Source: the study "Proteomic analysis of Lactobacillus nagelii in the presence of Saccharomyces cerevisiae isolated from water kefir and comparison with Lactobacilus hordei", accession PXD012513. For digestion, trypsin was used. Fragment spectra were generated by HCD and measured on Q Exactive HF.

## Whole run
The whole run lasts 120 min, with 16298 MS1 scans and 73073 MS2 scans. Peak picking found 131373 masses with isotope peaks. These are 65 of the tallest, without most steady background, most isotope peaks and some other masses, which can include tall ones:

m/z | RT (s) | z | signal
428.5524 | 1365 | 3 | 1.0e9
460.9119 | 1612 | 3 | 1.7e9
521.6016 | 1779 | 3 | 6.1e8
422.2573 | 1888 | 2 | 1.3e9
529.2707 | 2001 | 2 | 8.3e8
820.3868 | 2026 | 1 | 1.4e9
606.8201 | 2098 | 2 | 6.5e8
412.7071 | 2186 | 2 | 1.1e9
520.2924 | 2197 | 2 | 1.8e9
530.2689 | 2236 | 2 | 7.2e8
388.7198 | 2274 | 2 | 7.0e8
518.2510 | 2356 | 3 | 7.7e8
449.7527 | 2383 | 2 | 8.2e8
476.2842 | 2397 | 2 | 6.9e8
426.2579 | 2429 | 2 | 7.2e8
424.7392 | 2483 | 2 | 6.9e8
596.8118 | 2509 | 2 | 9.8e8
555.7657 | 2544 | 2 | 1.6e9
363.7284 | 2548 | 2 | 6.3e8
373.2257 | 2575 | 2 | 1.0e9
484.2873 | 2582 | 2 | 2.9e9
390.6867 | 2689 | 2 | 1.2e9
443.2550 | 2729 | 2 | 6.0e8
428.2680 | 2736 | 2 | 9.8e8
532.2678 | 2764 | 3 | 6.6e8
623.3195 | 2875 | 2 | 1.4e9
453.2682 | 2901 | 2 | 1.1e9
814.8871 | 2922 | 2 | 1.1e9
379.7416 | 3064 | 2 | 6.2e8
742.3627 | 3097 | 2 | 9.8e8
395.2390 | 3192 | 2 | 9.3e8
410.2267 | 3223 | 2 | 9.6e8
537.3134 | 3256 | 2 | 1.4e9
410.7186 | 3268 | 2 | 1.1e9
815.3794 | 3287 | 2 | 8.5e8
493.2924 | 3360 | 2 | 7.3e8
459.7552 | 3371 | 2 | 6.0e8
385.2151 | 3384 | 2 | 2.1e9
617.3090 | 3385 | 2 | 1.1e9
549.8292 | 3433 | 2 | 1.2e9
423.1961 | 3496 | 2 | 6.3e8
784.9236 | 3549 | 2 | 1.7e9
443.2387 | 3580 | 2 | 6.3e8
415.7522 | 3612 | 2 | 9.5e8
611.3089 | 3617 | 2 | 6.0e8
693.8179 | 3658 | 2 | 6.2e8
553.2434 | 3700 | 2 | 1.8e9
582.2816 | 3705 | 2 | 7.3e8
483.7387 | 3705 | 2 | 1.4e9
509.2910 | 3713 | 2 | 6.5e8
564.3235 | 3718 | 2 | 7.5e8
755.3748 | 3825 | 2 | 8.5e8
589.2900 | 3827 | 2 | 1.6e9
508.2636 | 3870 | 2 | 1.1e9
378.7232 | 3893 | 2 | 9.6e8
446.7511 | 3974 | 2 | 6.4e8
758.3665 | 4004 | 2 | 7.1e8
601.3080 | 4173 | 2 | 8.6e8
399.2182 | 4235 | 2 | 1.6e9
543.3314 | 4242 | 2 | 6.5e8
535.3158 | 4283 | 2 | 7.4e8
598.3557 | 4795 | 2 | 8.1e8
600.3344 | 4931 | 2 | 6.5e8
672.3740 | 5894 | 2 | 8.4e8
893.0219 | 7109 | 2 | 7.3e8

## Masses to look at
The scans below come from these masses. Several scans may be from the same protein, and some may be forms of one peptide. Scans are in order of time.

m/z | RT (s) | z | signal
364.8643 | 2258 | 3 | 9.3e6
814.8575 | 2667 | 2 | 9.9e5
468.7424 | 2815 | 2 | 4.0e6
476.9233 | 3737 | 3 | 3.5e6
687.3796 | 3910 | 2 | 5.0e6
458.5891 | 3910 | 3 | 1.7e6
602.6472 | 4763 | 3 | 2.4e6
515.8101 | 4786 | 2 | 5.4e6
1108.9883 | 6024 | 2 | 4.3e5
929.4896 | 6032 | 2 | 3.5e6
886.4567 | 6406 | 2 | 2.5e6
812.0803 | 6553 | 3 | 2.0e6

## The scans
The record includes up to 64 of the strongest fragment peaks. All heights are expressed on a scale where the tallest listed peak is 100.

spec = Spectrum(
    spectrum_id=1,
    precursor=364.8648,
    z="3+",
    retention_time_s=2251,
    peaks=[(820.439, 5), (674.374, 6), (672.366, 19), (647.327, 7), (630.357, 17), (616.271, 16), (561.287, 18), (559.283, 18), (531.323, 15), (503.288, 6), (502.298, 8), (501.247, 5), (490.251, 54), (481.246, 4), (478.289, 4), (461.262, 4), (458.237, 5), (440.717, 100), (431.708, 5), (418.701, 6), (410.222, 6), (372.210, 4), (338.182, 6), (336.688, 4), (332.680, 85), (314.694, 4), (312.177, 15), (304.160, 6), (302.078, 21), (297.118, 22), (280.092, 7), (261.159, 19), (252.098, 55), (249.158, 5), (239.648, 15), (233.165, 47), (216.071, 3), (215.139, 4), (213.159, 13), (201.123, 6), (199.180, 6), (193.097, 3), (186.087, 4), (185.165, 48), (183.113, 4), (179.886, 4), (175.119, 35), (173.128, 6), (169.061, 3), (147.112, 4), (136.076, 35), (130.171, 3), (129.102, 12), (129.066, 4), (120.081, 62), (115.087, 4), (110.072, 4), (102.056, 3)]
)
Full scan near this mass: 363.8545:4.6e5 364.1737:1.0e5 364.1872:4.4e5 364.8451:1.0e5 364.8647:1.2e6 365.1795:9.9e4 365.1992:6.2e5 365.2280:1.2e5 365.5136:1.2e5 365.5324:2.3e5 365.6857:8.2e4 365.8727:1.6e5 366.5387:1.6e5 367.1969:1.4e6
First choice: IVTDGEFRR (confidence 0.99)
Protein: 5-methyltetrahydropteroyltriglutamate--homocysteine methyltransferase (BSQ49_09375, A0A3S6QQL4, Liquorilactobacillus hordei)
Peak annotations:
imm(E) 102.056
imm(F) 120.081
int. VT-CO 173.128
y1+ 175.119
int. VT-H2O 183.113
a2+ 185.165
int. VT 201.123
b2+ 213.159
y3++ 239.648
y5++ 332.680
y7-H2O++ 431.708
y7++ 440.717
y3-NH3+ 461.262
y3+ 478.289
y8-H2O++ 481.246
y8++ 490.251
y5-NH3+ 647.327

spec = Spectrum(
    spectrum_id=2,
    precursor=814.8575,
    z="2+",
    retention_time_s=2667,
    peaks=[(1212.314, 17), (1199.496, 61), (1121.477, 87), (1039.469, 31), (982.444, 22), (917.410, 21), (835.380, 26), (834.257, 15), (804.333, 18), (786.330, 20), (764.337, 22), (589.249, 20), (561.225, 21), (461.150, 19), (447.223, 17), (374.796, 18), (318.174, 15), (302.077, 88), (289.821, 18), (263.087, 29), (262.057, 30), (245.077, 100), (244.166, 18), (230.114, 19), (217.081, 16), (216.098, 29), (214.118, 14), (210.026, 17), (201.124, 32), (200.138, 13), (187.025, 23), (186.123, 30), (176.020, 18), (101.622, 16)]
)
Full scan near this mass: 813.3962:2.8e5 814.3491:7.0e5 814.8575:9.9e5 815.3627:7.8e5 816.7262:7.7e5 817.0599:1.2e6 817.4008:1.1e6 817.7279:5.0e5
First choice: LSTQC(cam)GFASTEEGNK (confidence 0.90)
Protein: 5-methyltetrahydropteroyltriglutamate--homocysteine methyltransferase (BSQ49_09375, A0A3S6QQL4, Liquorilactobacillus hordei)
Peak annotations:
b2+ 201.124
y3+ 318.174
y4+ 447.223
y7+ 764.337
y8+ 835.380
y9+ 982.444
y10+ 1039.469
y11+ 1199.496

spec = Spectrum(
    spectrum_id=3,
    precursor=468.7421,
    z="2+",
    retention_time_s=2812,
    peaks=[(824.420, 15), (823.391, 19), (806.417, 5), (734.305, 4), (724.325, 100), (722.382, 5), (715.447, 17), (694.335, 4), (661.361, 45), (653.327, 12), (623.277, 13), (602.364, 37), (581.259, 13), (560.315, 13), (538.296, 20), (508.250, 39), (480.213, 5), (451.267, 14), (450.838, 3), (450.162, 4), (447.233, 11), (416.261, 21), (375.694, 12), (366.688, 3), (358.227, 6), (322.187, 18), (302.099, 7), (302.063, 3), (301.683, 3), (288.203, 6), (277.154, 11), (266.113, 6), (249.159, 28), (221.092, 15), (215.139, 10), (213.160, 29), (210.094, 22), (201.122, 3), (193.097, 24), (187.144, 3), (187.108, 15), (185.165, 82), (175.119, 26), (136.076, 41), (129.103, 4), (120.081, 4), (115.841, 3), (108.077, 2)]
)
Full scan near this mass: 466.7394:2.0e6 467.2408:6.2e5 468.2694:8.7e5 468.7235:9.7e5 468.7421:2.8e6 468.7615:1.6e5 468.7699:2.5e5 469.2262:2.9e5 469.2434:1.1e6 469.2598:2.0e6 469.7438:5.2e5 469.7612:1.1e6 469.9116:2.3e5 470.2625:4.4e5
Against scan 1, this peptide measures about 156.10 Da lighter. Recurring here: scan 1's b2+ and y1+. Moved by the same mass: that scan's y3+ to 322.187 (y2+ here).
First choice: IVTDGEFR (confidence 0.99)
Protein: 5-methyltetrahydropteroyltriglutamate--homocysteine methyltransferase (BSQ49_09375, A0A3S6QQL4, Liquorilactobacillus hordei)
Peak annotations:
imm(F) 120.081
y1+ 175.119
a2+ 185.165
int. VT 201.122
b2+ 213.160
int. DGE 302.099
y2+ 322.187
y4+ 508.250
y5+ 623.277
y6+ 724.325
y7+ 823.391
Further peaks fit a co-eluting peptide: IYTLGNTR/2 at m/z 469.26, with b2+ 277.154, y4+ 447.233, y5+ 560.315, y6+ 661.361, y7+ 824.420

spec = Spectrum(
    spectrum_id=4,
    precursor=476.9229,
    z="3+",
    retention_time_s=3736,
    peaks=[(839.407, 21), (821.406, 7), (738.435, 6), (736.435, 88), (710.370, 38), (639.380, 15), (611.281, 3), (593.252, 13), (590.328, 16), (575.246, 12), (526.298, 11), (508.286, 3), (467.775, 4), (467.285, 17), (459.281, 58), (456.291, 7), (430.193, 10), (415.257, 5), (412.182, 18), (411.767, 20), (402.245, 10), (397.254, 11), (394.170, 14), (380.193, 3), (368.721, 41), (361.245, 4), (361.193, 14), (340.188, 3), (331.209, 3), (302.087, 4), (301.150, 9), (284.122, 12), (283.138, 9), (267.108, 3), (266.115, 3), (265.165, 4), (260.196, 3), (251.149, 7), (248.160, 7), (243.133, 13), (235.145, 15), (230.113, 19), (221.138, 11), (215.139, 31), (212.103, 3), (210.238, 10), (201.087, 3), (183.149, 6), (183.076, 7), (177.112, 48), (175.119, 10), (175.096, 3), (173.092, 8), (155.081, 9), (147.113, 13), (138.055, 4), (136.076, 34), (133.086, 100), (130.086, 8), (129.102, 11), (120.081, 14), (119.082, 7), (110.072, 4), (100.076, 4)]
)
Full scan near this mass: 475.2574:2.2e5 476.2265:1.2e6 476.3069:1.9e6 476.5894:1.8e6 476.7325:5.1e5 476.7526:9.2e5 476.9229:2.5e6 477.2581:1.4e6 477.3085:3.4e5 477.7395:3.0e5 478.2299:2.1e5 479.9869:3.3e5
First choice: EATQYVPLEHLK with an M+1 precursor (confidence 0.99)
Protein: 5-methyltetrahydropteroyltriglutamate--homocysteine methyltransferase (BSQ49_09375, A0A3S6QQL4, Liquorilactobacillus hordei)
Peak annotations:
imm(H) 110.072
y1-H2O+ 129.102
y1-NH3+ 130.086
imm(Y) 136.076
y1+ 147.113
a2+ 173.092
b2-H2O+ 183.076
b2+ 201.087
y2+ 260.196
int. ATQ-H2O 283.138
b3-H2O+ 284.122
int. ATQ 301.150
int. PLE 340.188
y6++ 368.721
int. LEH 380.193
y3+ 397.254
b4-H2O+ 412.182
b4+ 430.193
y4-H2O+ 508.286
y4+ 526.298
b5-H2O+ 575.246
int. PLEHL 590.328
b5+ 593.252
y5+ 639.380
y6+ 736.435

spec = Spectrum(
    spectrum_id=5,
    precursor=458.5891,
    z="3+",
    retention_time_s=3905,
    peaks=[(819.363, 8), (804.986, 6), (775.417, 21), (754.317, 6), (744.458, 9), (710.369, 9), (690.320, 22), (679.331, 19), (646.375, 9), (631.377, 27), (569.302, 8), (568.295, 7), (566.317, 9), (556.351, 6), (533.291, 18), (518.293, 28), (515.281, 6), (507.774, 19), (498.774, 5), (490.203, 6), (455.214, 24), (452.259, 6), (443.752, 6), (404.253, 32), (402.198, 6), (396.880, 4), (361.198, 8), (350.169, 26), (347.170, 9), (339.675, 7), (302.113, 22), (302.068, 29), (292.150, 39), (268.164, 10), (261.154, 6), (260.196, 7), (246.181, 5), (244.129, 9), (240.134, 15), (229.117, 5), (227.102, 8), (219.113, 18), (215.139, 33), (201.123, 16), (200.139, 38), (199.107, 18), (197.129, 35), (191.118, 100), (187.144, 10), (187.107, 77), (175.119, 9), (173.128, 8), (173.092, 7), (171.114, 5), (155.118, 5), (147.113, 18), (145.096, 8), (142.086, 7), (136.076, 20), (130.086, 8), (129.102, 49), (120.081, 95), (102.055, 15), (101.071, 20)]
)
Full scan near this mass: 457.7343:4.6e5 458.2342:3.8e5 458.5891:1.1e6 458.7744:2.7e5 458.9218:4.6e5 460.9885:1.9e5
First choice: ELVEKEIESGLK (confidence 0.99)
Protein: 5-methyltetrahydropteroyltriglutamate--homocysteine methyltransferase (BSQ49_09375, A0A3S6QQL4, Liquorilactobacillus hordei)
Peak annotations:
a1+ 102.055
y1-H2O+ 129.102
y1-NH3+ 130.086
y1+ 147.113
a2+ 215.139
y2+ 260.196
y4+ 404.253
y8++ 452.259
y9-H2O++ 507.774
y5-H2O+ 515.281
y5+ 533.291
y10++ 566.317
y6+ 646.375
b6-H2O+ 710.369
y7+ 775.417

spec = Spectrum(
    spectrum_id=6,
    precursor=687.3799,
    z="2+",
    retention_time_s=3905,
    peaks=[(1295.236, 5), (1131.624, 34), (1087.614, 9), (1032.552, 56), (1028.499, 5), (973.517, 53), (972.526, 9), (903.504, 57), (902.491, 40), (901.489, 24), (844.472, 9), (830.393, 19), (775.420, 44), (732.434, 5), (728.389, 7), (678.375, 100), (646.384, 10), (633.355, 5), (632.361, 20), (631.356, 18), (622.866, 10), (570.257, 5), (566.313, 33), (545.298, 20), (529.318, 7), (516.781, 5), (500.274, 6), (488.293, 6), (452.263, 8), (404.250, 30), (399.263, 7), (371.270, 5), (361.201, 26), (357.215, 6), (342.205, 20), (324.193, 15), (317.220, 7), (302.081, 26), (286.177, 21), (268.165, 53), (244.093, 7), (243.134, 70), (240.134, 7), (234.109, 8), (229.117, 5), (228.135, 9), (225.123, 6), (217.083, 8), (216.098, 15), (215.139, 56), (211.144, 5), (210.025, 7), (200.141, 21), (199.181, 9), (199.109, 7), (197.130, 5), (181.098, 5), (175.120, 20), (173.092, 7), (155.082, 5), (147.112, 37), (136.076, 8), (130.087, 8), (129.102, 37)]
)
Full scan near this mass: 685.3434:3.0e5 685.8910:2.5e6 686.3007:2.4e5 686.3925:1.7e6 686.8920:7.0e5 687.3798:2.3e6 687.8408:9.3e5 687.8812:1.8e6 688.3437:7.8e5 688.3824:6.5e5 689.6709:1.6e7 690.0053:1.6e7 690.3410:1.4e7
The same neutral mass as scan 5, in a different charge state and at about the same time. Shared peaks include that scan's y1+, y4+, y6+, y7+, y8++ and y10++.
First choice: ELVEKEIESGLK (confidence 0.99)
Protein: 5-methyltetrahydropteroyltriglutamate--homocysteine methyltransferase (BSQ49_09375, A0A3S6QQL4, Liquorilactobacillus hordei)
Peak annotations:
y1-H2O+ 129.102
y1-NH3+ 130.087
y1+ 147.112
a2+ 215.139
int. ES 217.083
b2-H2O+ 225.123
int. VE 229.117
b2+ 243.134
y3+ 317.220
b3-H2O+ 324.193
b3+ 342.205
int. VEK 357.215
y4+ 404.250
y8++ 452.263
int. EKEI 500.274
y9++ 516.781
y10++ 566.313
y11++ 622.866
y6+ 646.384
parent-H2O++ 678.375
b6+ 728.389
y7+ 775.420
y8+ 903.504
y9+ 1032.552
y10+ 1131.624
Further peaks fit a co-eluting peptide: ATLIAGNVATAAAAR/2 at m/z 685.89, with b2+ 173.092, y1+ 175.120, b3+ 286.177, b4+ 399.263, y7+ 631.356, y10+ 901.489, y11+ 972.526

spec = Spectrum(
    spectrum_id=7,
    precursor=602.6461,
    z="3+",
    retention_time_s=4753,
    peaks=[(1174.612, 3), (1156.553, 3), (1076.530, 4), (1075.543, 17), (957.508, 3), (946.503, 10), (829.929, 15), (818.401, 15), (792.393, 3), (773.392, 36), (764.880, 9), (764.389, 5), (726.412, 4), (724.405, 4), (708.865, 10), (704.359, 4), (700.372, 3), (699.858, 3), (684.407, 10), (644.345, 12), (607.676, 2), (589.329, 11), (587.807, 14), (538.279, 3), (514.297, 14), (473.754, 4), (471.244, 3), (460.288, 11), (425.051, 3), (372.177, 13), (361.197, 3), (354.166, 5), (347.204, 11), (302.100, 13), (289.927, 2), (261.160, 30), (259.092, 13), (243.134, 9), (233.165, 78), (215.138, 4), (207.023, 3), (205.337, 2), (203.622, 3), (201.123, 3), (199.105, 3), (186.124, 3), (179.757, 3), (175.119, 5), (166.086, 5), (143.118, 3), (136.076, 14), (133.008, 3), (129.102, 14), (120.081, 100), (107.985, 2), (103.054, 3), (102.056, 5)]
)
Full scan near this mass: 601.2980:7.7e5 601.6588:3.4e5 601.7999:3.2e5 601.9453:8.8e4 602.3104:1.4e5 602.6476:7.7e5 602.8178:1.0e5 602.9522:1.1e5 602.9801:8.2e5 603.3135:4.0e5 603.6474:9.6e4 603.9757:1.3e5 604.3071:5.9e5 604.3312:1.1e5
First choice: FLEELVEKNDEITAR (confidence 0.99)
Protein: 5-methyltetrahydropteroyltriglutamate--homocysteine methyltransferase (BSQ49_09375, A0A3S6QQL4, Liquorilactobacillus hordei)
Peak annotations:
imm(E) 102.056
imm(F) 120.081
y1+ 175.119
int. IT 215.138
a2+ 233.165
int. LE 243.134
int. EE 259.092
b2+ 261.160
y3+ 347.204
int. LEE-H2O 354.166
int. LEE 372.177
y4+ 460.288
int. EELV 471.244
y8++ 473.754
y9++ 538.279
y10++ 587.807
y5+ 589.329
y11++ 644.345
y12-H2O++ 699.858
y6+ 704.359
y12++ 708.865
y13-H2O++ 764.389
y13-NH3++ 764.880
y13++ 773.392
y7+ 818.401
y14++ 829.929
y8+ 946.503
y9+ 1075.543
y10+ 1174.612

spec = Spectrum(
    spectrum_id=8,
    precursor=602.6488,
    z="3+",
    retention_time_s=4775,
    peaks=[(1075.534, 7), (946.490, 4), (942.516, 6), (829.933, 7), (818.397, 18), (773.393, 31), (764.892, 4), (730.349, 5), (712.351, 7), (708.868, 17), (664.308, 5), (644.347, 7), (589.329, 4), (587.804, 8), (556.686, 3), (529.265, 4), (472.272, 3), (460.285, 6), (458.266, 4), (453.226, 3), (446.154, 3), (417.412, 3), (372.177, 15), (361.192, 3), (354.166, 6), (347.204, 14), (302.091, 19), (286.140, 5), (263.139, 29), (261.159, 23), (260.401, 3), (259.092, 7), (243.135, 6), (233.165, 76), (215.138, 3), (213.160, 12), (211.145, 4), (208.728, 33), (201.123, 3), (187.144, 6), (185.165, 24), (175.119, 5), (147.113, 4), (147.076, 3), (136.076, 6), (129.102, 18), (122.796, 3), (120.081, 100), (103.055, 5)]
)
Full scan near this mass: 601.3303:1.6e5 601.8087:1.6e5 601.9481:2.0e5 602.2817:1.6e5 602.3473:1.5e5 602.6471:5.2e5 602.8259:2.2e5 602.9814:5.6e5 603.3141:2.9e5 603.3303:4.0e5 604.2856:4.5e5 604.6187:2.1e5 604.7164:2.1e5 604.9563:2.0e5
The same precursor as scan 7 and at about the same time. Shared peaks include scan 7's y7+, y8+, y9+, y10++, y11++, y12++, y13++ and y14++.
First choice: FLEELVEKNDEITAR (confidence 0.99)
Protein: 5-methyltetrahydropteroyltriglutamate--homocysteine methyltransferase (BSQ49_09375, A0A3S6QQL4, Liquorilactobacillus hordei)
Peak annotations:
imm(F) 120.081
y1+ 175.119
int. LV-CO 185.165
int. IT-CO 187.144
int. LV 213.160
int. IT 215.138
a2+ 233.165
int. LE 243.135
int. EE 259.092
b2+ 261.159
y3+ 347.204
int. LEE-H2O 354.166
int. LEE 372.177
y4+ 460.285
y9-H2O++ 529.265
y10++ 587.804
y5+ 589.329
y11++ 644.347
y12++ 708.868
y13++ 773.393
y7+ 818.397
y14++ 829.933
y8+ 946.490
y9+ 1075.534

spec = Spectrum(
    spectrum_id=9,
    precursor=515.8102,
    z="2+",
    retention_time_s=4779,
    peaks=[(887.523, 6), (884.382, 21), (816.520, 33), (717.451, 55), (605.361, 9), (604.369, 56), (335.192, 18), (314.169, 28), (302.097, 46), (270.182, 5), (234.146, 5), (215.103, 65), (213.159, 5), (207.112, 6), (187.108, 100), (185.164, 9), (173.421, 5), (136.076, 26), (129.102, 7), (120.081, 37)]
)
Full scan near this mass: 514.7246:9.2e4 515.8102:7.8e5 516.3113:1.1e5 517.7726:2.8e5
First choice: DVVLGLVTSK (confidence 0.99)
Protein: 5-methyltetrahydropteroyltriglutamate--homocysteine methyltransferase (BSQ49_09375, A0A3S6QQL4, Liquorilactobacillus hordei)
Peak annotations:
y1-H2O+ 129.102
int. VL-CO 185.164
a2+ 187.108
int. VL 213.159
b2+ 215.103
y2+ 234.146
int. VLG 270.182
b3+ 314.169
y3+ 335.192
y6+ 604.369
y7+ 717.451
y8+ 816.520

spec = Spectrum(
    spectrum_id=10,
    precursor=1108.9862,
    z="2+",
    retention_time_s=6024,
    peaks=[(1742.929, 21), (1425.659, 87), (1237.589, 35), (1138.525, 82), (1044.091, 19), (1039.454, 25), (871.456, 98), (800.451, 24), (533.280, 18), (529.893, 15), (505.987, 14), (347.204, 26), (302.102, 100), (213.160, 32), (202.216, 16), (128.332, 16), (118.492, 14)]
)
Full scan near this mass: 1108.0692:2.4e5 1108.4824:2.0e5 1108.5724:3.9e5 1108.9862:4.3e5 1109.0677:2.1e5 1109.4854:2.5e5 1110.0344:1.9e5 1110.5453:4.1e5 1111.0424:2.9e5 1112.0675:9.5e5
First choice: LDDC(cam)TWGMVVDNNYWATR with an M+1 precursor (confidence 0.90)
Protein: 5-methyltetrahydropteroyltriglutamate--homocysteine methyltransferase (BSQ49_09375, A0A3S6QQL4, Liquorilactobacillus hordei)
Peak annotations:
y3+ 347.204
y4+ 533.280
y8+ 1039.454
y9+ 1138.525
y10+ 1237.589
y12+ 1425.659

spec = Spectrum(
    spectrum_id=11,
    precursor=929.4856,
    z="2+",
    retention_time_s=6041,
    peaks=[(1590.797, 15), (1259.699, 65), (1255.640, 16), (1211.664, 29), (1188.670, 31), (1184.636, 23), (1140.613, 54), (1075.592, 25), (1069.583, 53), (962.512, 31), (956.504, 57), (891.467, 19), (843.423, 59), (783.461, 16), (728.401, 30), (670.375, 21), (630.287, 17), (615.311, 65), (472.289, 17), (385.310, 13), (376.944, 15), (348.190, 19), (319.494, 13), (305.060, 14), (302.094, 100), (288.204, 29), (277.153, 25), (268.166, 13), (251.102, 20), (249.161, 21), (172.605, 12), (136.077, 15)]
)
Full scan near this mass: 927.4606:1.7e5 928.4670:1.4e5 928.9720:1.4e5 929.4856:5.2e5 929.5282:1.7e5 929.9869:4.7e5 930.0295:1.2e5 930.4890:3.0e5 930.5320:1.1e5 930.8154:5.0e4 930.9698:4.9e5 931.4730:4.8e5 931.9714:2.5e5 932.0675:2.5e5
First choice: YLAANNAALIDLPDDLR (confidence 0.99)
Protein: 5-methyltetrahydropteroyltriglutamate--homocysteine methyltransferase (BSQ49_09375, A0A3S6QQL4, Liquorilactobacillus hordei)
Peak annotations:
imm(Y) 136.077
a2+ 249.161
b2+ 277.153
y2+ 288.204
b3+ 348.190
y5+ 615.311
b6-NH3+ 630.287
y6+ 728.401
y7+ 843.423
y8+ 956.504
y9+ 1069.583
y10+ 1140.613
y11+ 1211.664

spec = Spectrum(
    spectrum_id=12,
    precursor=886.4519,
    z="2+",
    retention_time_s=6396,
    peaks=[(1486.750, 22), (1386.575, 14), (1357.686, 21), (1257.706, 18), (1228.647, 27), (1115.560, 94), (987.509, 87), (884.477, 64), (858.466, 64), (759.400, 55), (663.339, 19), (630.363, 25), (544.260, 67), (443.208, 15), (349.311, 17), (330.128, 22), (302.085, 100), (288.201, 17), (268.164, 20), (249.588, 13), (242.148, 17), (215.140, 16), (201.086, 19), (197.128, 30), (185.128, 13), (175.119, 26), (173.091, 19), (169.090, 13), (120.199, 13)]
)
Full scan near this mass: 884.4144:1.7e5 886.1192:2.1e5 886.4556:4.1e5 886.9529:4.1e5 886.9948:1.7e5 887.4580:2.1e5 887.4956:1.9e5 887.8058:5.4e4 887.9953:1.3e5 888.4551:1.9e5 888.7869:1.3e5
First choice: ITAEELQEVENDLIR (confidence 0.90)
Protein: 5-methyltetrahydropteroyltriglutamate--homocysteine methyltransferase (BSQ49_09375, A0A3S6QQL4, Liquorilactobacillus hordei)
Peak annotations:
int. TA 173.091
y1+ 175.119
b2-H2O+ 197.128
int. AE 201.086
b2+ 215.140
int. LQ 242.148
b3-H2O+ 268.164
y2+ 288.201
int. AEE 330.128
b5+ 544.260
y5+ 630.363
y6+ 759.400
y7+ 858.466
y8+ 987.509
y9+ 1115.560
y10+ 1228.647
y11+ 1357.686
y12+ 1486.750

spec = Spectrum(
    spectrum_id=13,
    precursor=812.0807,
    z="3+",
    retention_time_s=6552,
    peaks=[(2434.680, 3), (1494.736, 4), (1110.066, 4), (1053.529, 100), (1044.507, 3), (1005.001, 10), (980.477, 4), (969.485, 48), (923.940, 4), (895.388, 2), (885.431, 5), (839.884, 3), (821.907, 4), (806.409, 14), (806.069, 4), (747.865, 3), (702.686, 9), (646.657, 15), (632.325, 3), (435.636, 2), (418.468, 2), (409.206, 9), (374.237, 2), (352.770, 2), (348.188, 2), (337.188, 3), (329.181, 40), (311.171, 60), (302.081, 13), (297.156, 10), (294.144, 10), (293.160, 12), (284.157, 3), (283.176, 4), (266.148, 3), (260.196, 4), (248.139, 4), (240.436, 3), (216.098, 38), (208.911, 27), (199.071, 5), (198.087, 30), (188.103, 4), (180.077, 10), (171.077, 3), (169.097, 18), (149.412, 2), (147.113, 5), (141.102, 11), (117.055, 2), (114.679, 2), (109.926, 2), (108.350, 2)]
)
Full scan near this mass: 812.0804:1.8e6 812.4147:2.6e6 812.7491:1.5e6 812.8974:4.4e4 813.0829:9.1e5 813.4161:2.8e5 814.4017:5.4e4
First choice: QSIPAPAQFYSELVRDEENIK (confidence 0.99)
Protein: 5-methyltetrahydropteroyltriglutamate--homocysteine methyltransferase (BSQ49_09375, A0A3S6QQL4, Liquorilactobacillus hordei)
Peak annotations:
int. PA-CO 141.102
y1+ 147.113
int. PA 169.097
a2+ 188.103
b2-H2O+ 198.087
b2-NH3+ 199.071
b2+ 216.098
y2+ 260.196
int. PAP 266.148
int. PAQ 297.156
b3-H2O+ 311.171
b3+ 329.181
int. PAPA 337.188
y3+ 374.237
b4-NH3+ 409.206
y5+ 632.325
y18+++ 702.686
y12++ 747.865
parent-H2O+++ 806.069
parent-NH3+++ 806.409
y14++ 885.431
y16++ 969.485
y17++ 1005.001
y18-H2O++ 1044.507
y18++ 1053.529
y19++ 1110.066
y12+ 1494.736

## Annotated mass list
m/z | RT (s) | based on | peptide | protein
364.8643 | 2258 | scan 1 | IVTDGEFRR | 5-methyltetrahydropteroyltriglutamate--homocysteine methyltransferase (A0A3S6QQL4)
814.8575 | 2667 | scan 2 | LSTQC(cam)GFASTEEGNK | 5-methyltetrahydropteroyltriglutamate--homocysteine methyltransferase (A0A3S6QQL4)
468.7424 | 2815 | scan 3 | IVTDGEFR | 5-methyltetrahydropteroyltriglutamate--homocysteine methyltransferase (A0A3S6QQL4)
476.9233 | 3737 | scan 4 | EATQYVPLEHLK with an M+1 precursor | 5-methyltetrahydropteroyltriglutamate--homocysteine methyltransferase (A0A3S6QQL4)
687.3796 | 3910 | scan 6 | ELVEKEIESGLK | 5-methyltetrahydropteroyltriglutamate--homocysteine methyltransferase (A0A3S6QQL4)
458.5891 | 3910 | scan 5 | ELVEKEIESGLK | 5-methyltetrahydropteroyltriglutamate--homocysteine methyltransferase (A0A3S6QQL4)
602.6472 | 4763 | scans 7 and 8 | FLEELVEKNDEITAR | 5-methyltetrahydropteroyltriglutamate--homocysteine methyltransferase (A0A3S6QQL4)
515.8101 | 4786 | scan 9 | DVVLGLVTSK | 5-methyltetrahydropteroyltriglutamate--homocysteine methyltransferase (A0A3S6QQL4)
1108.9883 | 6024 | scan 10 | LDDC(cam)TWGMVVDNNYWATR with an M+1 precursor | 5-methyltetrahydropteroyltriglutamate--homocysteine methyltransferase (A0A3S6QQL4)
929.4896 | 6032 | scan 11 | YLAANNAALIDLPDDLR | 5-methyltetrahydropteroyltriglutamate--homocysteine methyltransferase (A0A3S6QQL4)
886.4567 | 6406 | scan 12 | ITAEELQEVENDLIR | 5-methyltetrahydropteroyltriglutamate--homocysteine methyltransferase (A0A3S6QQL4)
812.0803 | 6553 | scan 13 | QSIPAPAQFYSELVRDEENIK | 5-methyltetrahydropteroyltriglutamate--homocysteine methyltransferase (A0A3S6QQL4)

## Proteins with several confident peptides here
- Scans 1, 2, 3, 4, 5, 6, 7, 8, 9, 10, 11, 12 and 13: 11 peptides of 5-methyltetrahydropteroyltriglutamate--homocysteine methyltransferase (BSQ49_09375, A0A3S6QQL4, Liquorilactobacillus hordei). These scans cover residues 34-69, 124-159, 196-213, 227-243, 302-311 and 327-353 of its 375 residues.